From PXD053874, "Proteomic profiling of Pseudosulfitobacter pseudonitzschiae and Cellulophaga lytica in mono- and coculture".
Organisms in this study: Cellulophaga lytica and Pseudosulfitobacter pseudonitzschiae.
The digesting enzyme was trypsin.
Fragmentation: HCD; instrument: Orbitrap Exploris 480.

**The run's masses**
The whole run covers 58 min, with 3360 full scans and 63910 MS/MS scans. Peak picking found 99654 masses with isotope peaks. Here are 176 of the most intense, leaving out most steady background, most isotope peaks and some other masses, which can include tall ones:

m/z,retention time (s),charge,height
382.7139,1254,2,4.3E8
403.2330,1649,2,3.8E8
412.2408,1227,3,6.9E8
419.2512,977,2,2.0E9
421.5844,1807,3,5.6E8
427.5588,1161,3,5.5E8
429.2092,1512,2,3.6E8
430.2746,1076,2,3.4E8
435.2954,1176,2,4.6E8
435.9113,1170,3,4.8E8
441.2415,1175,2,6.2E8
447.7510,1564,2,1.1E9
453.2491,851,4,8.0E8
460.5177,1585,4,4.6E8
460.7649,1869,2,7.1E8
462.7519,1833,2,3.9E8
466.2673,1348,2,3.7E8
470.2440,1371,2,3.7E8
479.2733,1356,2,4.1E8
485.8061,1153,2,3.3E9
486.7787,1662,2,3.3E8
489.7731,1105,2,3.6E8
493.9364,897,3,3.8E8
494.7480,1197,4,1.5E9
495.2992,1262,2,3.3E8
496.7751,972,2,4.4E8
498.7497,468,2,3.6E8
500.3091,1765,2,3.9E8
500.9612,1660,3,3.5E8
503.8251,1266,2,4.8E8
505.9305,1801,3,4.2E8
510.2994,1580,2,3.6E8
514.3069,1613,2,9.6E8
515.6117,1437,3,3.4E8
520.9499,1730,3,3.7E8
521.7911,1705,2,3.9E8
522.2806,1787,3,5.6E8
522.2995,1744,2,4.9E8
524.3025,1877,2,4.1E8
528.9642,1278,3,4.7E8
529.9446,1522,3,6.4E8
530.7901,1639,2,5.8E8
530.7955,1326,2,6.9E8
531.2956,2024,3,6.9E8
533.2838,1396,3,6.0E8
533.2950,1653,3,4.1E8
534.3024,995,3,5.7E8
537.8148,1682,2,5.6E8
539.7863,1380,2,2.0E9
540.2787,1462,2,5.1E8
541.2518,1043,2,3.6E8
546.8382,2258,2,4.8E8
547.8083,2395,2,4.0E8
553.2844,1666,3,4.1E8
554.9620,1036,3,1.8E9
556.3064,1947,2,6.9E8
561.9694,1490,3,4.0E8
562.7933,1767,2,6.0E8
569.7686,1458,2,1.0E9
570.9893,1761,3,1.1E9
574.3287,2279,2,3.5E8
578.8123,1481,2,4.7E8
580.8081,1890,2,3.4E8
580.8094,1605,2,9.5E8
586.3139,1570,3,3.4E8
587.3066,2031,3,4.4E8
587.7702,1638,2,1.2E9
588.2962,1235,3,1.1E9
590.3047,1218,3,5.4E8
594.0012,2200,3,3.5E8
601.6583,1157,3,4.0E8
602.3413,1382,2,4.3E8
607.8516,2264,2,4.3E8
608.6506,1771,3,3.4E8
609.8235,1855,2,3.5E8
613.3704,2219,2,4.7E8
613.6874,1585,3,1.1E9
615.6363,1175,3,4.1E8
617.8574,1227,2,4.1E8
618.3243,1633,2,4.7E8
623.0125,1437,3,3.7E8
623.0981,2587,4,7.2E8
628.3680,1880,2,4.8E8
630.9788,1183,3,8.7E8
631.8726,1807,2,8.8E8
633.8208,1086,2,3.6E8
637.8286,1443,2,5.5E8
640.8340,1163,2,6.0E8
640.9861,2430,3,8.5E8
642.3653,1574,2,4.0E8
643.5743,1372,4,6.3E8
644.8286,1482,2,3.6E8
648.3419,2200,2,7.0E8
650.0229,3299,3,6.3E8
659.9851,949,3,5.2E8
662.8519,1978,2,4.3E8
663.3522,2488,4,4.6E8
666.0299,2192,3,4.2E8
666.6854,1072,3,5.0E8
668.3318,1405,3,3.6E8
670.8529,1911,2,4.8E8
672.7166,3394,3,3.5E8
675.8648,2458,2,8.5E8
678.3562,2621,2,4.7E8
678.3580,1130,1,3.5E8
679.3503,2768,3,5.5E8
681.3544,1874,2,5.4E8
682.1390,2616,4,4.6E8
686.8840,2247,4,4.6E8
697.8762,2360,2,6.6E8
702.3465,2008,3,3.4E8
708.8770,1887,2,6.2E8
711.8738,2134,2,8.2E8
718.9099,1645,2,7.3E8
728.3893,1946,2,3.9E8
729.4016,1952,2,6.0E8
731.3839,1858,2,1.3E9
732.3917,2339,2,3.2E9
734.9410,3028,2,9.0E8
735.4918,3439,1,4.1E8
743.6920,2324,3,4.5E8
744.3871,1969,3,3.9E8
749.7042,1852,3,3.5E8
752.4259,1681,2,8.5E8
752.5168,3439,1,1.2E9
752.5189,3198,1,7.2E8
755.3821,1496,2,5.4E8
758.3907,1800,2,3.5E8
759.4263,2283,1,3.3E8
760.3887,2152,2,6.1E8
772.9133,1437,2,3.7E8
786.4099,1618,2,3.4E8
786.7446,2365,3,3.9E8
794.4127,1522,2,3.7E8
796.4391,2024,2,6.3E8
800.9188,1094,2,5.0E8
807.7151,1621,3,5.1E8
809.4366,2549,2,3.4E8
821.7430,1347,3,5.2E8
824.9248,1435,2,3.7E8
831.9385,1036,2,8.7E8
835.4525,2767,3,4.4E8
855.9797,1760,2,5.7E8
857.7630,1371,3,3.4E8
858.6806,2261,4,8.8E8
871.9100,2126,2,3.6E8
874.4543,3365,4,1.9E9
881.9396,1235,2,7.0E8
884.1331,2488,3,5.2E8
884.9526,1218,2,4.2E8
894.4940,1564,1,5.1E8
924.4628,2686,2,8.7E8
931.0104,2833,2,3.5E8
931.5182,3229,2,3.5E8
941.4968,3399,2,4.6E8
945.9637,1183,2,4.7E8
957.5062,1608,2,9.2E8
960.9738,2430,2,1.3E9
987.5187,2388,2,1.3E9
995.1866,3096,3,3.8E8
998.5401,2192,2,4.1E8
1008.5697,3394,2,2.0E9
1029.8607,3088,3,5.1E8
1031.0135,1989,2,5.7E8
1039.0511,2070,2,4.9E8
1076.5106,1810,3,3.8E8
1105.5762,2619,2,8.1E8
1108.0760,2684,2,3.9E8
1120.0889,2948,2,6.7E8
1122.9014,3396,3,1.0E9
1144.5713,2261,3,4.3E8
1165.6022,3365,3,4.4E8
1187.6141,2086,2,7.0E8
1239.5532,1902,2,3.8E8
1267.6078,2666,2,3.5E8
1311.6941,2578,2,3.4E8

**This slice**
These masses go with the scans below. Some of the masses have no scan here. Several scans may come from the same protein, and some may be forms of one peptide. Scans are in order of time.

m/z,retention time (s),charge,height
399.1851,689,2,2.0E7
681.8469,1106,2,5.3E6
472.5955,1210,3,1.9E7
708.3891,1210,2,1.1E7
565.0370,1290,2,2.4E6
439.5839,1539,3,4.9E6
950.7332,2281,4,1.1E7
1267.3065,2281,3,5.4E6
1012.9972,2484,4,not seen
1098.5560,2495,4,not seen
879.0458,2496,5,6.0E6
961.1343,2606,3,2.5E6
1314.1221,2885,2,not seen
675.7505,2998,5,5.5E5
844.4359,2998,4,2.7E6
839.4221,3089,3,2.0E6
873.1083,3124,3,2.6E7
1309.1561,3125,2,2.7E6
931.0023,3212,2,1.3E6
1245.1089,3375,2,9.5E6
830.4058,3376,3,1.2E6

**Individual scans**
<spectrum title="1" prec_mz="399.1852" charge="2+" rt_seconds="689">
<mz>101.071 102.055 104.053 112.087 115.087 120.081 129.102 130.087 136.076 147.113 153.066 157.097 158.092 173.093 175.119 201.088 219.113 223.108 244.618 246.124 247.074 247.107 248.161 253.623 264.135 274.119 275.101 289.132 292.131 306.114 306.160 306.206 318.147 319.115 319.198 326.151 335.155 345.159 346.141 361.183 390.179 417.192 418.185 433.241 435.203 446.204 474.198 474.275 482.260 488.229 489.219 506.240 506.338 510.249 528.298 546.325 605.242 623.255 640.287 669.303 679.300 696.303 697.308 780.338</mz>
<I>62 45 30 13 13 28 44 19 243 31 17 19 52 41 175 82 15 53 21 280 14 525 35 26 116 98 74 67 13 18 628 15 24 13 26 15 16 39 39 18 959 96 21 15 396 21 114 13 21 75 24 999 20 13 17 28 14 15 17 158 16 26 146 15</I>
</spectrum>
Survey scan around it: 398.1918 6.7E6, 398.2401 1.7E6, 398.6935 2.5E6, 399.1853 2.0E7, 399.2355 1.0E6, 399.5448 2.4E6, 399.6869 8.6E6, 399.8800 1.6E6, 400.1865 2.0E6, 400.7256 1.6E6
Ranked matches: no peptide assigned

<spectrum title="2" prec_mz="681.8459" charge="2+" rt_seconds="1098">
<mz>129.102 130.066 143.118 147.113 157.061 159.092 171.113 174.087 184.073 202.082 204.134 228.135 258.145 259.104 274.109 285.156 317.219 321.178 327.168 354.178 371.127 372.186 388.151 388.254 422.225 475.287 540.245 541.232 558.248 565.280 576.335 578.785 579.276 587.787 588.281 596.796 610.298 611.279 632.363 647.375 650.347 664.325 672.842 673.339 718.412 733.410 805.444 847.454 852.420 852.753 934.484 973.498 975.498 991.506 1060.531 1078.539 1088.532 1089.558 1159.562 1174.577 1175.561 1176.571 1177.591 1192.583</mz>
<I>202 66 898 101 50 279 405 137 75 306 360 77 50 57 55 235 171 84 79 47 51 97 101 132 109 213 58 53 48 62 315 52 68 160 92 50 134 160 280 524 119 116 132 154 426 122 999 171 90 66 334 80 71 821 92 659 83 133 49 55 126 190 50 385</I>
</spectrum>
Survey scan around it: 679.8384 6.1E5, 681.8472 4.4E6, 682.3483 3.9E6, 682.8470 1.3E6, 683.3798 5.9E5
Ranked matches:
- GINSGESAATSALGK (near certain)
From: Tryptophan synthase beta chain (trpB, F0RA55)
Assignments: y1-H2O+ = 129.102 | a2+ = 143.118 | y1+ = 147.113 | b2+ = 171.113 | internal NS-CO = 174.087 | internal NS-H2O = 184.073 | internal NS = 202.082 | y2+ = 204.134 | internal IN = 228.135 | internal NSG = 259.104 | b3+ = 285.156 | y3+ = 317.219 | b4-H2O+ = 354.178 | b4+ = 372.186 | y4+ = 388.254 | y5+ = 475.287 | b6-H2O+ = 540.245 | b6+ = 558.248 | y6+ = 576.335 | y13-H2O++ = 587.787 | y13-NH3++ = 588.281 | y13++ = 596.796 | y7+ = 647.375 | prec-H2O++ = 672.842 | prec-NH3++ = 673.339 | y8+ = 718.412 | y9+ = 805.444 | y10+ = 934.484 | y11-H2O+ = 973.498 | y11+ = 991.506 | y12-H2O+ = 1060.531 | y12+ = 1078.539 | b13+ = 1159.562 | y13-H2O+ = 1174.577 | y13-NH3+ = 1175.561 | y13+ = 1192.583

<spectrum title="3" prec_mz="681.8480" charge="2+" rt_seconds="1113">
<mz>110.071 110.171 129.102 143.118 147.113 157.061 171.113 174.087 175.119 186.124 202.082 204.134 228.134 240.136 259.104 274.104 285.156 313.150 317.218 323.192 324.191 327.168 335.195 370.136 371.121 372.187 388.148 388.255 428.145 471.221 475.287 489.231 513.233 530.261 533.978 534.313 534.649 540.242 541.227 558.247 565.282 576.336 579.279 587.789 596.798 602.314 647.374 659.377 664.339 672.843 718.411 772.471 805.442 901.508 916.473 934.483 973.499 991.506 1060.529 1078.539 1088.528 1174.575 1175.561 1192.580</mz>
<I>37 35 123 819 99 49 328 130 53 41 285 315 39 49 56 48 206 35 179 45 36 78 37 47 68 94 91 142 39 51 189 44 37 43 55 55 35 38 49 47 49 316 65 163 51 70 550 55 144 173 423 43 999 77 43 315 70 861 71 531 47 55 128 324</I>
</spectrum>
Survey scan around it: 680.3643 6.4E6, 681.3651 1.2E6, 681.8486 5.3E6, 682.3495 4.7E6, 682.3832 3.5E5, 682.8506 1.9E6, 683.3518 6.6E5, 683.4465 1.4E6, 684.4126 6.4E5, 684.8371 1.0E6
Same precursor as scan 2 and at about the same time. Shared peaks include that scan's y7+, y8+, y9+, y10+, y11+, y12+, y13+ and y13++.
Ranked matches:
- GINSGESAATSALGK (near certain)
From: Tryptophan synthase beta chain (trpB, F0RA55)
Assignments: y1-H2O+ = 129.102 | a2+ = 143.118 | y1+ = 147.113 | b2+ = 171.113 | internal NS-CO = 174.087 | y2-H2O+ = 186.124 | internal NS = 202.082 | y2+ = 204.134 | internal IN = 228.134 | internal NSG = 259.104 | internal SGE = 274.104 | b3+ = 285.156 | y3+ = 317.218 | y7++ = 324.191 | b4+ = 372.187 | internal NSGE = 388.148 | y4+ = 388.255 | y5+ = 475.287 | a6+ = 530.261 | b6-H2O+ = 540.242 | b6-NH3+ = 541.227 | b6+ = 558.247 | y6+ = 576.336 | y13-H2O++ = 587.789 | y13++ = 596.798 | y7+ = 647.374 | prec-H2O++ = 672.843 | y8+ = 718.411 | y9+ = 805.442 | y10-H2O+ = 916.473 | y10+ = 934.483 | y11-H2O+ = 973.499 | y11+ = 991.506 | y12-H2O+ = 1060.529 | y12+ = 1078.539 | y13-H2O+ = 1174.575 | y13-NH3+ = 1175.561 | y13+ = 1192.580

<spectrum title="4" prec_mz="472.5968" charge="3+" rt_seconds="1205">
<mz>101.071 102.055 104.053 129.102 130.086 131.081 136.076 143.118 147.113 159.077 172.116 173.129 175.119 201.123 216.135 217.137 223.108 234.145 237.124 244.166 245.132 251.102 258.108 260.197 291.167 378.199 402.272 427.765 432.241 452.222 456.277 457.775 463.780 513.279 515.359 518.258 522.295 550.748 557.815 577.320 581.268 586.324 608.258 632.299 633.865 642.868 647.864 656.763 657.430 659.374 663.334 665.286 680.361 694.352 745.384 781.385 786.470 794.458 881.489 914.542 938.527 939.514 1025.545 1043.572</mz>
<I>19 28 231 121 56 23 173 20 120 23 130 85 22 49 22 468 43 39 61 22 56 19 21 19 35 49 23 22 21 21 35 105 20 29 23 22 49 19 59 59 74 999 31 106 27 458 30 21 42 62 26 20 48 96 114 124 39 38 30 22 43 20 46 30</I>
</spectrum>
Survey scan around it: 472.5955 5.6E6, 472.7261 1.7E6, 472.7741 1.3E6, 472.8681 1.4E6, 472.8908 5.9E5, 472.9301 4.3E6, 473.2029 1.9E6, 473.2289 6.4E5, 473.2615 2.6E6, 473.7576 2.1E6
Ranked matches:
- MLGAEVRPALSGSK (near certain)
From: Tryptophan synthase beta chain (trpB, F0RA55)
Assignments: imm(E) = 102.055 | imm(M) = 104.053 | y1-H2O+ = 129.102 | y1-NH3+ = 130.086 | y1+ = 147.113 | internal LS-CO = 173.129 | internal LS = 201.123 | y2-H2O+ = 216.135 | a2+ = 217.137 | y2+ = 234.145 | b2+ = 245.132 | internal GAE = 258.108 | y3+ = 291.167 | y4+ = 378.199 | y9++ = 457.775 | y10++ = 522.295 | y11++ = 557.815 | y12-H2O++ = 577.320 | y12++ = 586.324 | y13-H2O++ = 633.865 | y13++ = 642.868 | y7+ = 659.374 | y9+ = 914.542
Another precursor seems to contribute: YSIENYR, 2+, precursor 472.73. Ions: y1+ = 175.119 | b2+ = 251.102 | y3+ = 452.222 | y4+ = 581.268 | y5+ = 694.352 | y6+ = 781.385

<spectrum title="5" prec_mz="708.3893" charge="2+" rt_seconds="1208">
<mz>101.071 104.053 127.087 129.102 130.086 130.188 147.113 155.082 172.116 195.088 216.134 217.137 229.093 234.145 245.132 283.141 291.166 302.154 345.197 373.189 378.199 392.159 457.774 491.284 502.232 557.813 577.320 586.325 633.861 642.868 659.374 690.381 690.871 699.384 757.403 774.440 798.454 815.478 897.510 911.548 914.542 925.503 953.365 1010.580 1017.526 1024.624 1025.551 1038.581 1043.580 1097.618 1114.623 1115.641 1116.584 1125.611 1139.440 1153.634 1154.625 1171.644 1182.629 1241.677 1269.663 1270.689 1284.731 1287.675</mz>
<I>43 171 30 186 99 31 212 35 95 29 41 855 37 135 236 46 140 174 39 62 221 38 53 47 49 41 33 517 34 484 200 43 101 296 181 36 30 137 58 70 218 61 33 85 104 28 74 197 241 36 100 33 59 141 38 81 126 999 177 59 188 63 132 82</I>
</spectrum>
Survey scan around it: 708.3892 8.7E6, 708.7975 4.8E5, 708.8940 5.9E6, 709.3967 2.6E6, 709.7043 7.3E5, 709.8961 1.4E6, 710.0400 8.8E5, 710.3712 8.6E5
Same neutral mass as scan 4, in a different charge state and at about the same time. Shared peaks include scan 4's y3+, y4+, y7+, y9+, y9++, y11++, y12++ and y13++.
Ranked matches:
- MLGAEVRPALSGSK (near certain)
From: Tryptophan synthase beta chain (trpB, F0RA55)
Assignments: imm(M) = 104.053 | y1-H2O+ = 129.102 | y1-NH3+ = 130.086 | y1+ = 147.113 | y2-H2O+ = 216.134 | a2+ = 217.137 | y2+ = 234.145 | b2+ = 245.132 | y3+ = 291.166 | b3+ = 302.154 | a4+ = 345.197 | b4+ = 373.189 | y4+ = 378.199 | y9++ = 457.774 | y5+ = 491.284 | b5+ = 502.232 | y11++ = 557.813 | y12-H2O++ = 577.320 | y12++ = 586.325 | y13-H2O++ = 633.861 | y13++ = 642.868 | y7+ = 659.374 | prec-H2O++ = 699.384 | b7+ = 757.403 | y8-NH3+ = 798.454 | y8+ = 815.478 | y9-NH3+ = 897.510 | y9+ = 914.542 | a10+ = 1010.580 | b10+ = 1038.581 | y10+ = 1043.580 | a11+ = 1097.618 | y11+ = 1114.623 | b11+ = 1125.611 | y12-H2O+ = 1153.634 | y12-NH3+ = 1154.625 | y12+ = 1171.644 | b12+ = 1182.629 | b13+ = 1269.663 | y13+ = 1284.731

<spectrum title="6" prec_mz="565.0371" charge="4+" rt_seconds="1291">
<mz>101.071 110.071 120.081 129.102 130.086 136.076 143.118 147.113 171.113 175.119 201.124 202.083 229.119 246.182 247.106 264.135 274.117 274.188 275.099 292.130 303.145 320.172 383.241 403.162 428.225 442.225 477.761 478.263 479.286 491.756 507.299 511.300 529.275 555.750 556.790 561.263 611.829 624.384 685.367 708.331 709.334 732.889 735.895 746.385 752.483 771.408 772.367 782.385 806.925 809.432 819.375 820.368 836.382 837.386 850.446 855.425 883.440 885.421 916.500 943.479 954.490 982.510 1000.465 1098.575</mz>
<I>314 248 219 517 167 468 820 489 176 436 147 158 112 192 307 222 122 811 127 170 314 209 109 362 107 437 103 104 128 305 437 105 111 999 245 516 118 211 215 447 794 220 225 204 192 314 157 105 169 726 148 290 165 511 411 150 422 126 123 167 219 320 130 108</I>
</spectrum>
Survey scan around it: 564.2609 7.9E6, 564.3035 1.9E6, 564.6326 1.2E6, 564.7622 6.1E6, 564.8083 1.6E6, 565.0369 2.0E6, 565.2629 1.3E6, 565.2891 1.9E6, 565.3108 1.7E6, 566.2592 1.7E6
Relative to scan 3, this peptide measures about 894.44 Da heavier. The peaks in common include scan 3's b2+ and y1+. Shifted by that mass, divided by the ion's charge: scan 3's y2+ to 1098.575 (y10+ here), y7++ to 771.408 (y15++ here).
Ranked matches:
- GINSGESAATSALGKEGVIHGC[+71.0371]K (very likely)
From: Tryptophan synthase beta chain (trpB, F0RA55)
Assignments: imm(H) = 110.071 | y1-H2O+ = 129.102 | y1-NH3+ = 130.086 | a2+ = 143.118 | y1+ = 147.113 | b2+ = 171.113 | y13++ = 685.367 | y14++ = 735.895 | y15++ = 771.408 | y16++ = 806.925 | y17++ = 850.446 | y19++ = 943.479 | y10+ = 1098.575

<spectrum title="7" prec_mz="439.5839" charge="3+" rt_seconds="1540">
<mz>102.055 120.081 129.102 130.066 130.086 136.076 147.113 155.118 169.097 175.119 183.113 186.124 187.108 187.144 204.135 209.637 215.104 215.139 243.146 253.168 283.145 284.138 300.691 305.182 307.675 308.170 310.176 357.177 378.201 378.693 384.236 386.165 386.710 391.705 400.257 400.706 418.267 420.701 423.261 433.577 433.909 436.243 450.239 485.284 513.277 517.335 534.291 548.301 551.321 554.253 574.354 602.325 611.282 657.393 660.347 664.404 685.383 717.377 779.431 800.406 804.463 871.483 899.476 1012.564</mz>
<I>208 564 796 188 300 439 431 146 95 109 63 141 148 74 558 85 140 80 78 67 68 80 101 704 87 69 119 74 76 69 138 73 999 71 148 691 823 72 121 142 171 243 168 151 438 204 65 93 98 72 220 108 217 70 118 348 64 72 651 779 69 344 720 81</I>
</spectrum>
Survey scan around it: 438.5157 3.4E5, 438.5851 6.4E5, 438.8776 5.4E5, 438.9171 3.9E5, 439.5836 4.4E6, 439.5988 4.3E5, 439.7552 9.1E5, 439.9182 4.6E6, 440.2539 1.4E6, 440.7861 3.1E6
Ranked matches:
- ILQMQRELTGK (likely)
- ILQMRQELTGK (long shot)
The peaks leave doubt about the order of one residue pair.
From: SpoIIE family protein phosphatase (JQX14_00960, A0A9Q2NXA9, Pseudosulfitobacter pseudonitzschiae), if the peptide is right
Assignments for the first candidate: imm(E) = 102.055 | y1-H2O+ = 129.102 | y1-NH3+ = 130.086 | y1+ = 147.113 | y2-H2O+ = 186.124 | y2-NH3+ = 187.108 | y2+ = 204.135 | y4++ = 209.637 | y3+ = 305.182 | y4-H2O+ = 400.257 | y4+ = 418.267 | prec-H2O+++ = 433.577 | prec-NH3+++ = 433.909 | b7++ = 450.239 | b9-H2O++ = 548.301 | y10++ = 602.325 | a7+ = 871.483 | b7+ = 899.476 | b8+ = 1012.564

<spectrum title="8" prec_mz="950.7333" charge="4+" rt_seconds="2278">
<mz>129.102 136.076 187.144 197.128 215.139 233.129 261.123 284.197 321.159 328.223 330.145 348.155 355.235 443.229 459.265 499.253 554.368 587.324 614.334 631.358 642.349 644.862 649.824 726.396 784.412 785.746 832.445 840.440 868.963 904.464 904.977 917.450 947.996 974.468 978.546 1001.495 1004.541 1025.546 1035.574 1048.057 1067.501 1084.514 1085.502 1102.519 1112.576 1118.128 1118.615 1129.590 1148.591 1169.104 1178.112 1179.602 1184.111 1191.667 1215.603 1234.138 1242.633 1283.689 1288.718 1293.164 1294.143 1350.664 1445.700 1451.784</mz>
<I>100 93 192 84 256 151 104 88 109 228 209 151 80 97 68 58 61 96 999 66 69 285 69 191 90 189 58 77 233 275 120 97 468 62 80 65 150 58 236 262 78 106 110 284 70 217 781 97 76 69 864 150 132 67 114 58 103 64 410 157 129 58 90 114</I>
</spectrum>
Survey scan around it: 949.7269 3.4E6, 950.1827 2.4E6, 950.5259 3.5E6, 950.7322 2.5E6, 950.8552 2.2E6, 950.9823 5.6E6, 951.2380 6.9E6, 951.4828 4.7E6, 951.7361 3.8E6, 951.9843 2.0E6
Ranked matches:
- TLLMQTNDGQITEPYSISAGLDYPGVGPLHAHLYK (near certain)
From: Tryptophan synthase beta chain (trpB, F0RA55)
Assignments: y1-H2O+ = 129.102 | imm(Y) = 136.076 | a2+ = 187.144 | b2-H2O+ = 197.128 | b2+ = 215.139 | internal PY-CO = 233.129 | internal PY = 261.123 | b3+ = 328.223 | internal PYS-H2O = 330.145 | internal PYS = 348.155 | b4+ = 459.265 | b5+ = 587.324 | y5-NH3+ = 614.334 | y5+ = 631.358 | y12++ = 644.862 | y13++ = 726.396 | b7-H2O+ = 784.412 | y22+++ = 785.746 | y16++ = 868.963 | b8+ = 917.450 | y18++ = 947.996 | b9+ = 974.468 | y8+ = 978.546 | y19++ = 1004.541 | y9+ = 1035.574 | y20++ = 1048.057 | b10-H2O+ = 1084.514 | b10-NH3+ = 1085.502 | b10+ = 1102.519 | y21++ = 1129.590 | y22-H2O++ = 1169.104 | y22++ = 1178.112 | y11+ = 1191.667 | b11+ = 1215.603 | y23++ = 1242.633 | y12+ = 1288.718 | y24++ = 1293.164 | b13+ = 1445.700 | y13+ = 1451.784

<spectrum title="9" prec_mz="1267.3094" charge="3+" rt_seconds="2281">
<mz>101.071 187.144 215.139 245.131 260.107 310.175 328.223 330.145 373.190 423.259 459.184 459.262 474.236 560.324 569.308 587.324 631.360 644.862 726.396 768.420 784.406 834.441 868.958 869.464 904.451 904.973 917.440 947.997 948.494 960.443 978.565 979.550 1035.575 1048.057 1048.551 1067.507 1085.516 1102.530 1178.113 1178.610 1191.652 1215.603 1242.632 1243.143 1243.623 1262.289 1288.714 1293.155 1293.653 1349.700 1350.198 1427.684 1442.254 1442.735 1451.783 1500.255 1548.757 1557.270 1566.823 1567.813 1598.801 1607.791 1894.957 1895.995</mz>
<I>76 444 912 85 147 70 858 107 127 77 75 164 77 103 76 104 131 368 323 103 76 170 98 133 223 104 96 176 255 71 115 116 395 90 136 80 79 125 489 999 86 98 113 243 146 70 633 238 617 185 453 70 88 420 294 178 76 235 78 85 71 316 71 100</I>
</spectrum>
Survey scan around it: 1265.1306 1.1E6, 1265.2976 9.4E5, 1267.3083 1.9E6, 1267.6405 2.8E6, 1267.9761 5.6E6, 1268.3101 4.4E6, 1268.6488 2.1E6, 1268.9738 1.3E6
The same neutral mass as scan 8, at another charge and at about the same time. Shared peaks include scan 8's y13+, y13++, y16++, y18++, y20++, y22++, y23++ and y24++.
Ranked matches:
- TLLMQTNDGQITEPYSISAGLDYPGVGPLHAHLYK (near certain)
From: Tryptophan synthase beta chain (trpB, F0RA55)
Assignments: imm(Q) = 101.071 | a2+ = 187.144 | b2+ = 215.139 | internal LM = 245.131 | internal MQ = 260.107 | y2+ = 310.175 | b3+ = 328.223 | internal LMQ = 373.190 | y3+ = 423.259 | internal QTND = 459.184 | b4+ = 459.262 | internal LMQT = 474.236 | y4+ = 560.324 | b5-H2O+ = 569.308 | b5+ = 587.324 | y5+ = 631.360 | y12++ = 644.862 | y13++ = 726.396 | y6+ = 768.420 | b7-H2O+ = 784.406 | y16++ = 868.958 | y16++ isotope = 869.464 | b8+ = 917.440 | y18++ = 947.997 | y18++ isotope = 948.494 | y8+ = 978.565 | y9+ = 1035.575 | y20++ = 1048.057 | y20++ isotope = 1048.551 | b10+ = 1102.530 | y22++ = 1178.113 | y22++ isotope = 1178.610 | y11+ = 1191.652 | b11+ = 1215.603 | y23++ = 1242.632 | y23++ isotope = 1243.143 | y12+ = 1288.714 | y24++ = 1293.155 | y24++ isotope = 1293.653 | y25++ = 1349.700 | y25++ isotope = 1350.198 | b13-H2O+ = 1427.684 | y27++ = 1442.254 | y13+ = 1451.783 | y14+ = 1566.823 | y14+ isotope = 1567.813 | y30-NH3++ = 1598.801 | y18+ = 1894.957

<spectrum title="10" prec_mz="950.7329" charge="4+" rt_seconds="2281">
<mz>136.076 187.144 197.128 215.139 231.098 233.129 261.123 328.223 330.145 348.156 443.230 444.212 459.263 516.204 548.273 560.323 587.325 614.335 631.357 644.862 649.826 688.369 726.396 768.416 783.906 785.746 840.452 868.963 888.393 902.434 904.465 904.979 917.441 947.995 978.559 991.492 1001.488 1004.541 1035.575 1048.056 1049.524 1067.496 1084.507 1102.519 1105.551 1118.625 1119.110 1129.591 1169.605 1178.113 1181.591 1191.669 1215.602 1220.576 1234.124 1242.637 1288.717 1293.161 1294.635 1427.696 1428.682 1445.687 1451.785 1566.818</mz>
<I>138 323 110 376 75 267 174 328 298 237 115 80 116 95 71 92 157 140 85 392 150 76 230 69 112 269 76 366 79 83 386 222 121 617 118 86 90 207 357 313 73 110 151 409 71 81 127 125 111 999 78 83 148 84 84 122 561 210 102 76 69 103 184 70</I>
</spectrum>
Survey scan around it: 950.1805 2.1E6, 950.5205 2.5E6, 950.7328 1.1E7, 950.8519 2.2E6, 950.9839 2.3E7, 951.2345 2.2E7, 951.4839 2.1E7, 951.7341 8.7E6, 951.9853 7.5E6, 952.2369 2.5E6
Same precursor as scan 8 and at about the same time. Recurring here: that scan's y18++, y19++, y20++, y21++, y22++, y22+++, y23++ and y24++.
Ranked matches:
- TLLMQTNDGQITEPYSISAGLDYPGVGPLHAHLYK (near certain)
From: Tryptophan synthase beta chain (trpB, F0RA55)
Assignments: imm(Y) = 136.076 | a2+ = 187.144 | b2-H2O+ = 197.128 | b2+ = 215.139 | internal TE = 231.098 | internal PY-CO = 233.129 | internal PY = 261.123 | b3+ = 328.223 | internal PYS-H2O = 330.145 | internal PYS = 348.156 | b4+ = 459.263 | internal PYSIS = 548.273 | y4+ = 560.323 | b5+ = 587.325 | y5-NH3+ = 614.335 | y5+ = 631.357 | y12++ = 644.862 | b6+ = 688.369 | y13++ = 726.396 | y6+ = 768.416 | y14++ = 783.906 | y22+++ = 785.746 | y15++ = 840.452 | y16++ = 868.963 | b8+ = 917.441 | y18++ = 947.995 | y8+ = 978.559 | y19++ = 1004.541 | y9+ = 1035.575 | y20++ = 1048.056 | b10-H2O+ = 1084.507 | b10+ = 1102.519 | y21++ = 1129.591 | y22-NH3++ = 1169.605 | y22++ = 1178.113 | y11+ = 1191.669 | b11+ = 1215.602 | y23-NH3++ = 1234.124 | y23++ = 1242.637 | y12+ = 1288.717 | y24++ = 1293.161 | b13-H2O+ = 1427.696 | b13-NH3+ = 1428.682 | b13+ = 1445.687 | y13+ = 1451.785 | y14+ = 1566.818

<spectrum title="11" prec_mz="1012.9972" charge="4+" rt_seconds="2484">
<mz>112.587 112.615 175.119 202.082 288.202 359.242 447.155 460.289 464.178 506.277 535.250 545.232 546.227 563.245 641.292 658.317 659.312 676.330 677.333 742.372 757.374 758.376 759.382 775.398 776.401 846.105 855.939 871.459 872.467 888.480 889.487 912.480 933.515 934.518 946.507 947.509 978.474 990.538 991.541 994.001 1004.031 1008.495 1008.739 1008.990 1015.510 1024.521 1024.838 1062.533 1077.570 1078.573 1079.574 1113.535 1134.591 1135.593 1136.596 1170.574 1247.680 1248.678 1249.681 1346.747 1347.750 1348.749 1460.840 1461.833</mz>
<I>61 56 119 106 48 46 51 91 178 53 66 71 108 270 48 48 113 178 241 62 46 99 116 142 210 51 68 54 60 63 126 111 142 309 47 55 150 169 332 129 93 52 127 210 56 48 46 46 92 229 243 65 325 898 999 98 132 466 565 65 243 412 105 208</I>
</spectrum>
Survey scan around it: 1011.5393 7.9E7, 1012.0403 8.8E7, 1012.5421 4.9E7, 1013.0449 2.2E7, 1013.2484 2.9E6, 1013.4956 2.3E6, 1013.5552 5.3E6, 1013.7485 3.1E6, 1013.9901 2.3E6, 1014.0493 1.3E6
Ranked matches:
- DATNEAIRDWINNPVDTHYIIGSAIGPHPYPDMVTR (very likely)
From: Tryptophan synthase beta chain (trpB, F0RA55)
Assignments: y1+ = 175.119 | y4+ = 506.277 | y20+++ = 742.372 | y23+++ = 846.105 | y16++ = 855.939 | y17++ = 912.480 | y8+ = 978.474 | y18++ = 994.001 | prec-H2O++++ = 1008.495 | prec-NH3++++ = 1008.739 | prec-NH3++++ isotope = 1008.990 | b28+++ = 1024.521 | y19++ = 1062.533 | b19++ = 1113.535 | y21++ = 1170.574

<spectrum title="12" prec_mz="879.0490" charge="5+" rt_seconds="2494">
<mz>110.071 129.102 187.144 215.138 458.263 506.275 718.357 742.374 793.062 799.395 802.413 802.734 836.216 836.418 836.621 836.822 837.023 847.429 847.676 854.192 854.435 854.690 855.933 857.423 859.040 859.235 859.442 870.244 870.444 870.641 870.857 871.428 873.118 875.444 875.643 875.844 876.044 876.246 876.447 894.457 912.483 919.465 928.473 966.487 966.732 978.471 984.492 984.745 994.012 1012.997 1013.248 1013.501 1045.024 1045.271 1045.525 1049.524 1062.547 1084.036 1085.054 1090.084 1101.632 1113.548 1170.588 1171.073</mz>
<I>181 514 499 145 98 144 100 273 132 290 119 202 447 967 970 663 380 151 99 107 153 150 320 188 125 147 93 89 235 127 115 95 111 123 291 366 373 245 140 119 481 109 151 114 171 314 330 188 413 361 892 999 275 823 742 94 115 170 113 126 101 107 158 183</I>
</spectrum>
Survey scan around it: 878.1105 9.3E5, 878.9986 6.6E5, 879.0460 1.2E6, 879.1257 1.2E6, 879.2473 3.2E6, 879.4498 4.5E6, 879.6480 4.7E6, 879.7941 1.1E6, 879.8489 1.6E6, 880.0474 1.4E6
Compared with scan 11, this peptide measures about 342.25 Da heavier. Recurring here: that scan's y4+, y8+, y16++, y17++, y18++, y19++, y20+++ and y21++.
Ranked matches:
- TLKDATNEAIRDWINNPVDTHYIIGSAIGPHPYPDMVTR (very likely)
From: Tryptophan synthase beta chain (trpB, F0RA55)
Assignments: imm(H) = 110.071 | a2+ = 187.144 | b2+ = 215.138 | b4+ = 458.263 | y4+ = 506.275 | y6+ = 718.357 | y20+++ = 742.374 | y15++ = 799.395 | b21+++ = 802.413 | y37^5 = 836.216 | y37^5 isotope = 836.418 | y37^5 2nd isotope = 836.621 | y37^5 3rd isotope = 836.822 | y16-NH3++ = 847.429 | y16++ = 855.933 | prec-H2O^5 = 875.444 | prec-NH3^5 = 875.643 | prec-NH3^5 isotope = 875.844 | prec-NH3^5 2nd isotope = 876.044 | prec-NH3^5 3rd isotope = 876.246 | b23+++ = 894.457 | y17++ = 912.483 | b16-H2O++ = 919.465 | b16++ = 928.473 | y8+ = 978.471 | y18++ = 994.012 | y19++ = 1062.547 | b19++ = 1084.036 | y21++ = 1170.588

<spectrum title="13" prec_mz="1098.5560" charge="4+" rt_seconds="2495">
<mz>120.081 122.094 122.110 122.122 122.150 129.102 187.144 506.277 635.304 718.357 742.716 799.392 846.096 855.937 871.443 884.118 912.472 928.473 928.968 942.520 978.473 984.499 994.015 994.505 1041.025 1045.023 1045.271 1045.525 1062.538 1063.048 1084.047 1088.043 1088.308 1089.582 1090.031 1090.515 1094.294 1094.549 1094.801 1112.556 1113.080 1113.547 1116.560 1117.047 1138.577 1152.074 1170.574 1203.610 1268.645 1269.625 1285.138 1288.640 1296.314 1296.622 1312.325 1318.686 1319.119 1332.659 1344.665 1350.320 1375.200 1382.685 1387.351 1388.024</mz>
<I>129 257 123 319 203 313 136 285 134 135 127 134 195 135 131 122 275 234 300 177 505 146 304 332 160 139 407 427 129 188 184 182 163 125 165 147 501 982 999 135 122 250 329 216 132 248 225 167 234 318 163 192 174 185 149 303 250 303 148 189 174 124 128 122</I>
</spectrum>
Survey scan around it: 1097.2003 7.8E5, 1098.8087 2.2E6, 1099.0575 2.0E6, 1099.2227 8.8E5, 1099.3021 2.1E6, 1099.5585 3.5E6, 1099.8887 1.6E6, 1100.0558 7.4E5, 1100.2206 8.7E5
Same neutral mass as scan 12, at another charge and at about the same time. The peaks in common include scan 12's y6+, y8+, y15++, y16++, y17++, y18++, y19++ and y21++.
Ranked matches:
- TLKDATNEAIRDWINNPVDTHYIIGSAIGPHPYPDMVTR (very likely)
From: Tryptophan synthase beta chain (trpB, F0RA55)
Assignments: a2+ = 187.144 | y4+ = 506.277 | y11++ = 635.304 | y6+ = 718.357 | y15++ = 799.392 | y23+++ = 846.096 | y16++ = 855.937 | b15++ = 871.443 | y24+++ = 884.118 | y17++ = 912.472 | b16++ = 928.473 | b16++ isotope = 928.968 | y8+ = 978.473 | y18++ = 994.015 | y37++++ = 1045.023 | y37++++ isotope = 1045.271 | y37++++ 2nd isotope = 1045.525 | y19++ = 1062.538 | y19++ isotope = 1063.048 | b19++ = 1084.047 | prec-NH3++++ = 1094.294 | prec-NH3++++ isotope = 1094.549 | prec-NH3++++ 2nd isotope = 1094.801 | y20++ = 1113.080 | b31+++ = 1138.577 | y21++ = 1170.574 | y23++ = 1268.645 | y11+ = 1269.625 | b23-NH3++ = 1332.659 | y36+++ = 1350.320 | y12+ = 1382.685

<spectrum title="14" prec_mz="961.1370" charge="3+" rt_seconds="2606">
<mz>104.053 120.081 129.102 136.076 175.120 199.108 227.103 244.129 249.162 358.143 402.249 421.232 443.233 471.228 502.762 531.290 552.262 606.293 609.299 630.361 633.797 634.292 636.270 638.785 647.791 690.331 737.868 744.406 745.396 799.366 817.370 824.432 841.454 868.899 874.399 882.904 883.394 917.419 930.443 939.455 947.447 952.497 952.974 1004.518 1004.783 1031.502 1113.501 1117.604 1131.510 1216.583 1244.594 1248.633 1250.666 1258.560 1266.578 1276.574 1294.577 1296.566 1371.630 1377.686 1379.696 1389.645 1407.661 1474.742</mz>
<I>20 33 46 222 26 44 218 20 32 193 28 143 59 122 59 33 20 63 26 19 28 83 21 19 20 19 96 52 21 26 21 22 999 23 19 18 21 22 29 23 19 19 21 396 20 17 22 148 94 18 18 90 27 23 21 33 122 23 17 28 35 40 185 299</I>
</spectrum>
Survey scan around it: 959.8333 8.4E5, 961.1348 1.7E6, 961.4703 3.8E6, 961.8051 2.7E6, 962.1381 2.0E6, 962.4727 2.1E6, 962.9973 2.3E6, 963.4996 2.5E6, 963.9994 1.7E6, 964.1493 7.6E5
Ranked matches:
- EKGYYGTFGGAYIPEMLYPNVENLR (near certain)
From: Tryptophan synthase beta chain (trpB, F0RA55)
Assignments: imm(M) = 104.053 | imm(F) = 120.081 | imm(Y) = 136.076 | y1+ = 175.120 | internal PE-CO = 199.108 | internal PE = 227.103 | internal PEM = 358.143 | y3+ = 402.249 | y7++ = 421.232 | internal IPEM = 471.228 | y8++ = 502.762 | y4+ = 531.290 | y5+ = 630.361 | internal PEMLY = 634.292 | b12-H2O++ = 638.785 | b12++ = 647.791 | y12++ = 737.868 | y6+ = 744.406 | b7+ = 799.366 | y7-NH3+ = 824.432 | y7+ = 841.454 | b16-NH3++ = 874.399 | b16++ = 882.904 | b17-H2O++ = 930.443 | b17++ = 939.455 | y8+ = 1004.518 | b11-H2O+ = 1113.501 | y9+ = 1117.604 | b11+ = 1131.510 | y10+ = 1248.633 | a12+ = 1266.578 | b12-H2O+ = 1276.574 | b12+ = 1294.577 | y11+ = 1377.686 | b13-H2O+ = 1389.645 | b13+ = 1407.661 | y12+ = 1474.742

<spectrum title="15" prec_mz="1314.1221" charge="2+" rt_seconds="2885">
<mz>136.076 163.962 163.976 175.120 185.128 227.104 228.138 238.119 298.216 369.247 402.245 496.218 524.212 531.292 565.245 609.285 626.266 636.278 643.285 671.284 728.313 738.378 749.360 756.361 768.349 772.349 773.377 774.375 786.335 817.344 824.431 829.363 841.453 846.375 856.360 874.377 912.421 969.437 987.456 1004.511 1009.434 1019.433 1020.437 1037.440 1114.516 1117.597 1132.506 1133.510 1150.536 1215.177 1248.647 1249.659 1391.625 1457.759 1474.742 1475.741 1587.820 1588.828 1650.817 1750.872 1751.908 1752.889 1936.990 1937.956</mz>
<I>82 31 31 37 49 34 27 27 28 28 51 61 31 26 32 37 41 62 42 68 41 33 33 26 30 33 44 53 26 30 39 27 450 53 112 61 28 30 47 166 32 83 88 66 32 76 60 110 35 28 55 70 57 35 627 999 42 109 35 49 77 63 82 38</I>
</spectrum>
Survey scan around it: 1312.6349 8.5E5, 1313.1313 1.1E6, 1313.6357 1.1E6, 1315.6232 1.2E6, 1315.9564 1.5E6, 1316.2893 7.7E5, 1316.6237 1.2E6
Ranked matches:
- GYYGTFGGAYIPEMLYPNVENLR picked at isotope +3 (very likely)
From: Tryptophan synthase beta chain (trpB, F0RA55)
Assignments: imm(Y) = 136.076 | y1+ = 175.120 | internal PE = 227.104 | y3+ = 402.245 | b5-H2O+ = 524.212 | y4+ = 531.292 | b6-H2O+ = 671.284 | b7-H2O+ = 728.313 | y7-NH3+ = 824.431 | y7+ = 841.453 | a9+ = 846.375 | b9-H2O+ = 856.360 | b9+ = 874.377 | y8+ = 1004.511 | b10-H2O+ = 1019.433 | b10-H2O+ isotope = 1020.437 | b10+ = 1037.440 | y9+ = 1117.597 | b11-H2O+ = 1132.506 | b11-H2O+ isotope = 1133.510 | b11+ = 1150.536 | y10+ = 1248.647 | y10+ isotope = 1249.659 | y12+ = 1474.742 | y12+ isotope = 1475.741 | y13+ = 1587.820 | y13+ isotope = 1588.828 | y14+ = 1750.872

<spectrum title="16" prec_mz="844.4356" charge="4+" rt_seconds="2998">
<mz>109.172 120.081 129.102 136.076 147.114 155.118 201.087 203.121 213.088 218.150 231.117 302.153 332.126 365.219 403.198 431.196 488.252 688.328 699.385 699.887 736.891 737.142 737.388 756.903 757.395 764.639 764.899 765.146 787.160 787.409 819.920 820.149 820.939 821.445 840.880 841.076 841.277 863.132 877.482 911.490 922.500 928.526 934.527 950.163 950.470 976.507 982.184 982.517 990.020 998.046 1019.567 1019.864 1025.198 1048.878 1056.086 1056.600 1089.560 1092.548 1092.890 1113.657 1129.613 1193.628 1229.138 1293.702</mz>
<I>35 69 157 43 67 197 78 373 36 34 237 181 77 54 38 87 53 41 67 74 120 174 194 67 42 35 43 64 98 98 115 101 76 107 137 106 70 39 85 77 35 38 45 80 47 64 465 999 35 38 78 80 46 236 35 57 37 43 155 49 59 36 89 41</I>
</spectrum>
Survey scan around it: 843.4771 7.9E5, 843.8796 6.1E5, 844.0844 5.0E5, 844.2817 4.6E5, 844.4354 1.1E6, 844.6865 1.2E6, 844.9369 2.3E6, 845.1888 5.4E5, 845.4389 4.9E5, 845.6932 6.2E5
Ranked matches:
- VMAEPDFKAEFDQLLKDYVGRPSPLYFAK (near certain)
From: Tryptophan synthase beta chain (trpB, F0RA55)
Assignments: imm(F) = 120.081 | y1-H2O+ = 129.102 | imm(Y) = 136.076 | y1+ = 147.114 | a2+ = 203.121 | y2+ = 218.150 | b2+ = 231.117 | b3+ = 302.153 | internal MAE = 332.126 | y3+ = 365.219 | b4+ = 431.196 | internal PDFK = 488.252 | internal PDFKAE = 688.328 | y12++ = 699.385 | y12++ isotope = 699.887 | y13++ = 756.903 | y14++ = 820.939 | y14++ isotope = 821.445 | y15++ = 877.482 | y23+++ = 911.490 | y8+ = 922.500 | y25+++ = 982.184 | y25+++ isotope = 982.517 | y17++ = 998.046 | y26+++ = 1025.198 | y27+++ = 1048.878 | y28+++ = 1092.548 | y28+++ isotope = 1092.890 | y20++ = 1193.628 | y21++ = 1229.138

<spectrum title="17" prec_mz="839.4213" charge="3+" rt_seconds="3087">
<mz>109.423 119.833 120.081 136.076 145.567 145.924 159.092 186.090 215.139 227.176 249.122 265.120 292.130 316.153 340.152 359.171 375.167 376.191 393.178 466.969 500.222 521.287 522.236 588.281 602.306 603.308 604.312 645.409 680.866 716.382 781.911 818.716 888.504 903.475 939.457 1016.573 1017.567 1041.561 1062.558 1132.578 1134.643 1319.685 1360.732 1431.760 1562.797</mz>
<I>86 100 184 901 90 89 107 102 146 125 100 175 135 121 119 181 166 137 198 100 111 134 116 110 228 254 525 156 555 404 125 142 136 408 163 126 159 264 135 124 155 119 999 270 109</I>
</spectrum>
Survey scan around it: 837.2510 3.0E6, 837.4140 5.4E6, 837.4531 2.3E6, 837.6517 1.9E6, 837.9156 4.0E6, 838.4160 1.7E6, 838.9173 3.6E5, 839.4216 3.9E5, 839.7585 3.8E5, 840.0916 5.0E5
Ranked matches:
- GAYTFVESVMAPEFVNEWLAKK (very likely)
From: DUF4295 domain-containing protein (Celly_0479, F0R9J2)
Assignments: imm(F) = 120.081 | imm(Y) = 136.076 | imm(W) = 159.092 | internal TF = 249.122 | internal YT = 265.120 | b3+ = 292.130 | internal VES = 316.153 | b4-H2O+ = 375.167 | b4+ = 393.178 | b5-H2O+ = 522.236 | y5+ = 645.409 | y11++ = 680.866 | y12++ = 716.382 | y13++ = 781.911 | y7+ = 888.504 | y18++ = 1062.558 | y9+ = 1134.643 | y11+ = 1360.732 | y12+ = 1431.760 | y13+ = 1562.797

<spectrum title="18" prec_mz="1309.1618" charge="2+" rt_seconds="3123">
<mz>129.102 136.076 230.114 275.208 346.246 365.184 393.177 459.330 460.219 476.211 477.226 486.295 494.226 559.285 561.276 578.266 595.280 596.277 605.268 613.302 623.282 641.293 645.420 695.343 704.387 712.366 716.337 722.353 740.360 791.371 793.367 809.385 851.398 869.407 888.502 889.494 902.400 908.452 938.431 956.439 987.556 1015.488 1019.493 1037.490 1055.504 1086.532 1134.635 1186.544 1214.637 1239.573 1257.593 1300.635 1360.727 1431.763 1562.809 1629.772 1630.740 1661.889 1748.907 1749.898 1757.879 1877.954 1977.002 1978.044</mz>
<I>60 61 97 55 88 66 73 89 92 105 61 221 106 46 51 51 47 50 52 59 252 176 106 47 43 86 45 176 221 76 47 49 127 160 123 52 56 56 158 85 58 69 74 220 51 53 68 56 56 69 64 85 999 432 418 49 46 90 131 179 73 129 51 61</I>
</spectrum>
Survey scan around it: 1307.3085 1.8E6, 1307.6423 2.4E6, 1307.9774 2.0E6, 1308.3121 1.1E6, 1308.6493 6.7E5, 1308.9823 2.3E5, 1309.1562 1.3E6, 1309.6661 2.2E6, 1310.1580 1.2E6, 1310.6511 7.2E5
Relative to scan 17, the neutral mass is about 101.07 Da heavier. The peaks in common include scan 17's y7+, y9+, y11+, y12+ and y13+.
Ranked matches:
- TGAYTFVESVMAPEFVNEWLAKK (near certain)
From: DUF4295 domain-containing protein (Celly_0479, F0R9J2)
Assignments: y1-H2O+ = 129.102 | imm(Y) = 136.076 | b3+ = 230.114 | y2+ = 275.208 | y3+ = 346.246 | a4+ = 365.184 | b4+ = 393.177 | y4+ = 459.330 | b5-H2O+ = 476.211 | b5+ = 494.226 | a6+ = 613.302 | b6-H2O+ = 623.282 | b6+ = 641.293 | a7+ = 712.366 | b7-H2O+ = 722.353 | b7+ = 740.360 | b8-H2O+ = 851.398 | b8+ = 869.407 | y7+ = 888.502 | b9-H2O+ = 938.431 | b9+ = 956.439 | y8+ = 987.556 | b10-H2O+ = 1037.490 | b10+ = 1055.504 | y9+ = 1134.635 | b11+ = 1186.544 | b12-H2O+ = 1239.573 | b12+ = 1257.593 | prec-NH3++ = 1300.635 | y11+ = 1360.727 | y12+ = 1431.763 | y13+ = 1562.809 | b15+ = 1630.740 | y14+ = 1661.889 | y15+ = 1748.907 | y15+ isotope = 1749.898 | y16+ = 1877.954 | y17+ = 1977.002

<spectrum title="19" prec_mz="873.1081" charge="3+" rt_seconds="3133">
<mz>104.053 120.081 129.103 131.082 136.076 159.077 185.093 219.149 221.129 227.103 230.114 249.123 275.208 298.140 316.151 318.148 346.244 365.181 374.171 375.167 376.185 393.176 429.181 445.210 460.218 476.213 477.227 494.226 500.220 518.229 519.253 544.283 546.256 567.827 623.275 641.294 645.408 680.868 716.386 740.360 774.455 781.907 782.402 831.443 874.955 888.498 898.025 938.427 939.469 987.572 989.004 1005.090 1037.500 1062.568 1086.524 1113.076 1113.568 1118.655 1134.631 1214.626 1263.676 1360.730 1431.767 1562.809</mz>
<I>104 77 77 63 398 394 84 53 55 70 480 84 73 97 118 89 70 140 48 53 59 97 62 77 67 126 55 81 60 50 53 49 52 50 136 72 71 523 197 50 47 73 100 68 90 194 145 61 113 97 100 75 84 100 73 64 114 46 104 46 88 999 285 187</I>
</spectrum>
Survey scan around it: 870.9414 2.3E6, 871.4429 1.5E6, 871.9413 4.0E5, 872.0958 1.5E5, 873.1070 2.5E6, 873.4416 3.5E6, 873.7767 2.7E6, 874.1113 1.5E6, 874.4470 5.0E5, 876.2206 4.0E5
Same neutral mass as scan 18, at another charge and at about the same time. Recurring here: that scan's y2+, y3+, y7+, y8+, y9+, y11+, y12+ and y13+.
Ranked matches:
- TGAYTFVESVMAPEFVNEWLAKK (near certain)
From: DUF4295 domain-containing protein (Celly_0479, F0R9J2)
Assignments: imm(M) = 104.053 | imm(F) = 120.081 | y1-H2O+ = 129.103 | a2+ = 131.082 | imm(Y) = 136.076 | b2+ = 159.077 | internal TF-CO = 221.129 | internal PE = 227.103 | b3+ = 230.114 | internal TF = 249.123 | y2+ = 275.208 | internal APE = 298.140 | internal VES = 316.151 | internal SVM = 318.148 | y3+ = 346.244 | a4+ = 365.181 | internal PEF = 374.171 | b4-H2O+ = 375.167 | internal FVE = 376.185 | b4+ = 393.176 | internal MAPE = 429.181 | internal APEF = 445.210 | b5-H2O+ = 476.213 | b5+ = 494.226 | y9++ = 567.827 | b6-H2O+ = 623.275 | b6+ = 641.294 | y5+ = 645.408 | y11++ = 680.868 | y12++ = 716.386 | b7+ = 740.360 | y6+ = 774.455 | y13++ = 781.907 | y13++ isotope = 782.402 | y14++ = 831.443 | y15++ = 874.955 | y7+ = 888.498 | b9-H2O+ = 938.427 | y16++ = 939.469 | y8+ = 987.572 | y17++ = 989.004 | b10-H2O+ = 1037.500 | y19++ = 1113.076 | y19++ isotope = 1113.568 | y9+ = 1134.631 | y10+ = 1263.676 | y11+ = 1360.730 | y12+ = 1431.767 | y13+ = 1562.809

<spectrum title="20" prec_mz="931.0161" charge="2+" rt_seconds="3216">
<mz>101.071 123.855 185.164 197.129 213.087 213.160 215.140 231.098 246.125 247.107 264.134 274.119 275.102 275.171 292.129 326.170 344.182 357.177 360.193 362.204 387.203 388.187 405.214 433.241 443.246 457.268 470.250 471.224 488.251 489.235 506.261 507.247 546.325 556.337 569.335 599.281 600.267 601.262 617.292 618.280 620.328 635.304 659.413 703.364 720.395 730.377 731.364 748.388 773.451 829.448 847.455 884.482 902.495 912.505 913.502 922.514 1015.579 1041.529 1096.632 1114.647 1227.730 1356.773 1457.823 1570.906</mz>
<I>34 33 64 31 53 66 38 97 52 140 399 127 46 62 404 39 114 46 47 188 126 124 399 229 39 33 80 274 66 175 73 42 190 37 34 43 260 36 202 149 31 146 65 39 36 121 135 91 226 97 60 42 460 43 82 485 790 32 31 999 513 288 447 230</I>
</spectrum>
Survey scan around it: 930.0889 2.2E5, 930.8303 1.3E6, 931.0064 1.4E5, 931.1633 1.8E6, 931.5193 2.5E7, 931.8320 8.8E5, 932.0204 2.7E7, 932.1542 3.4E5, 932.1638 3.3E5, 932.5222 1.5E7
Ranked matches: no confident match
Part of the spectrum fits: QYLTEIVIENILASGAK, 2+, precursor 931.52. Ions: y3+ = 275.171 | b2+ = 292.129 | y4+ = 362.204 | b3+ = 405.214 | y5+ = 433.241 | b4+ = 506.261 | y6+ = 546.325 | b5+ = 635.304 | y7+ = 659.413 | b6+ = 748.388 | y8+ = 773.451 | b7+ = 847.455 | y9+ = 902.495 | y10+ = 1015.579 | y11+ = 1114.647 | y12+ = 1227.730 | y13+ = 1356.773 | y14+ = 1457.823 | y15+ = 1570.906

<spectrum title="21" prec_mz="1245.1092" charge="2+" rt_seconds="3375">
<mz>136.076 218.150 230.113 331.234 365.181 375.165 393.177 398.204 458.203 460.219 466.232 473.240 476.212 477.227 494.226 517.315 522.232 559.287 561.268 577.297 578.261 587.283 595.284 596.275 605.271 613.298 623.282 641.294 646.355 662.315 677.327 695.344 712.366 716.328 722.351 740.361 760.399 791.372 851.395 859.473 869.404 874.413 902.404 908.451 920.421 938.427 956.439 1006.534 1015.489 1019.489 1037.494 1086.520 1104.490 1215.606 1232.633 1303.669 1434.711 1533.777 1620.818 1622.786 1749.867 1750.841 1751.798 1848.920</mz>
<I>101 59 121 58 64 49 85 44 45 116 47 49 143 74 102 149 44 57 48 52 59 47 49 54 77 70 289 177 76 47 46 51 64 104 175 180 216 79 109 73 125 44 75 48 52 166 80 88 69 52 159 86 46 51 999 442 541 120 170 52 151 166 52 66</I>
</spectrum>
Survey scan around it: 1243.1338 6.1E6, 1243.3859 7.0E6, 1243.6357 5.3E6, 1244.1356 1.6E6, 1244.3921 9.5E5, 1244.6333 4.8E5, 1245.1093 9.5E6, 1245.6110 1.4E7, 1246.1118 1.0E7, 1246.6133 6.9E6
Relative to scan 19, the neutral mass is about 128.10 Da lighter. Shared peaks include scan 19's b3+, b4+, b5+, b6+ and b7+. Moved by the same mass: that scan's y3+ to 218.150 (y2+ here), y5+ to 517.315 (y4+ here), y6+ to 646.355 (y5+ here), y7+ to 760.399 (y6+ here), y8+ to 859.473 (y7+ here).
Ranked matches:
- TGAYTFVESVMAPEFVNEWLAK (near certain)
From: DUF4295 domain-containing protein (Celly_0479, F0R9J2)
Assignments: imm(Y) = 136.076 | y2+ = 218.150 | b3+ = 230.113 | y3+ = 331.234 | a4+ = 365.181 | b4-H2O+ = 375.165 | b4+ = 393.177 | a5+ = 466.232 | internal PEFV = 473.240 | b5-H2O+ = 476.212 | b5+ = 494.226 | y4+ = 517.315 | internal PEFVN = 587.283 | a6+ = 613.298 | b6-H2O+ = 623.282 | b6+ = 641.294 | y5+ = 646.355 | a7+ = 712.366 | internal PEFVNE = 716.328 | b7-H2O+ = 722.351 | b7+ = 740.361 | y6+ = 760.399 | b8-H2O+ = 851.395 | y7+ = 859.473 | b8+ = 869.404 | b9-H2O+ = 938.427 | b9+ = 956.439 | y8+ = 1006.534 | b10-H2O+ = 1037.494 | y10-NH3+ = 1215.606 | y10+ = 1232.633 | y11+ = 1303.669 | y12+ = 1434.711 | y13+ = 1533.777 | y14+ = 1620.818 | y15+ = 1749.867 | y16+ = 1848.920

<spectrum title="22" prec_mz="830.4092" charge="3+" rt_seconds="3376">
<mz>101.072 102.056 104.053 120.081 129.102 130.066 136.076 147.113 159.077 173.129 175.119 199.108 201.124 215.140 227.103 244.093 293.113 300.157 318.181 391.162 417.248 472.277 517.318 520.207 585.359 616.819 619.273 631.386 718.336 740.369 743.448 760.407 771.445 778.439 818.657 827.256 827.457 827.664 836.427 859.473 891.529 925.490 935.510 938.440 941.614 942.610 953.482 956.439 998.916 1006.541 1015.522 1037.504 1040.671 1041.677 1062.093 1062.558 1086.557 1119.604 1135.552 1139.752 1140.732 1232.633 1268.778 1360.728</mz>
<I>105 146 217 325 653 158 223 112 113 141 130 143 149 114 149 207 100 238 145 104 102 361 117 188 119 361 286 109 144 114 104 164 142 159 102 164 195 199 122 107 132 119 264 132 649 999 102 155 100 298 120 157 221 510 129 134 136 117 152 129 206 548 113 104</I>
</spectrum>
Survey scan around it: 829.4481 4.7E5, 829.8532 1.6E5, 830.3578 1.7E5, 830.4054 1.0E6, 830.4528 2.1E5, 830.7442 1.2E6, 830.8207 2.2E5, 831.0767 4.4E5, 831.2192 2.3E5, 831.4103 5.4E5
Same neutral mass as scan 21, at another charge and at about the same time. Recurring here: that scan's b7+, b9+, y4+, y6+, y7+, y8+ and y10+.
Ranked matches:
- TGAYTFVESVMAPEFVNEWLAK (very likely)
From: DUF4295 domain-containing protein (Celly_0479, F0R9J2)
Assignments: imm(E) = 102.056 | imm(M) = 104.053 | imm(F) = 120.081 | y1-H2O+ = 129.102 | imm(Y) = 136.076 | y1+ = 147.113 | b2+ = 159.077 | y2-NH3+ = 201.124 | y4+ = 517.318 | y10++ = 616.819 | b7+ = 740.369 | y6+ = 760.407 | y7+ = 859.473 | b9-H2O+ = 938.440 | b9+ = 956.439 | y8+ = 1006.541 | b10-H2O+ = 1037.504 | y10+ = 1232.633

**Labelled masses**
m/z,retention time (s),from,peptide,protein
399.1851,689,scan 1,unknown,-
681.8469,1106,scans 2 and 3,GINSGESAATSALGK,trpB
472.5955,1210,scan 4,MLGAEVRPALSGSK,trpB
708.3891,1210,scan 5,MLGAEVRPALSGSK,trpB
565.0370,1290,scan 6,GINSGESAATSALGKEGVIHGC[+71.0371]K,trpB
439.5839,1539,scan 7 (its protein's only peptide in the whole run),ILQMQRELTGK (uncertain),"SpoIIE family protein phosphatase (A0A9Q2NXA9), if the peptide is right (rests on one peptide)"
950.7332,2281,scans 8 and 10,TLLMQTNDGQITEPYSISAGLDYPGVGPLHAHLYK,trpB
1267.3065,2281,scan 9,TLLMQTNDGQITEPYSISAGLDYPGVGPLHAHLYK,trpB
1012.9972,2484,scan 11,DATNEAIRDWINNPVDTHYIIGSAIGPHPYPDMVTR,trpB
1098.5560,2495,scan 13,TLKDATNEAIRDWINNPVDTHYIIGSAIGPHPYPDMVTR,trpB
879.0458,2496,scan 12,TLKDATNEAIRDWINNPVDTHYIIGSAIGPHPYPDMVTR,trpB
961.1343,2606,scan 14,EKGYYGTFGGAYIPEMLYPNVENLR,trpB
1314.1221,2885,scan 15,GYYGTFGGAYIPEMLYPNVENLR picked at isotope +3,trpB
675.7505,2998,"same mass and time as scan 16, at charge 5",VMAEPDFKAEFDQLLKDYVGRPSPLYFAK,trpB
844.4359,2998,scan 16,VMAEPDFKAEFDQLLKDYVGRPSPLYFAK,trpB
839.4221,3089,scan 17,GAYTFVESVMAPEFVNEWLAKK,DUF4295 domain-containing protein (F0R9J2)
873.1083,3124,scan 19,TGAYTFVESVMAPEFVNEWLAKK,DUF4295 domain-containing protein (F0R9J2)
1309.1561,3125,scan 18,TGAYTFVESVMAPEFVNEWLAKK,DUF4295 domain-containing protein (F0R9J2)
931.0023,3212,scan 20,unknown,-
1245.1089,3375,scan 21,TGAYTFVESVMAPEFVNEWLAK,DUF4295 domain-containing protein (F0R9J2)
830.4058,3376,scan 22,TGAYTFVESVMAPEFVNEWLAK,DUF4295 domain-containing protein (F0R9J2)

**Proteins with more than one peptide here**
- Scans 2, 3, 4, 5, 6, 8, 9, 10, 11, 12, 13, 14, 15 and 16: 9 peptides of Tryptophan synthase beta chain (trpB, F0RA55). These scans cover residues 7-31, 37-65, 153-205 and 264-321 of its 393 residues.
- Scans 17, 18, 19, 21 and 22: 3 peptides of DUF4295 domain-containing protein (Celly_0479, F0R9J2). These scans cover residues 28-50 of its 50 residues.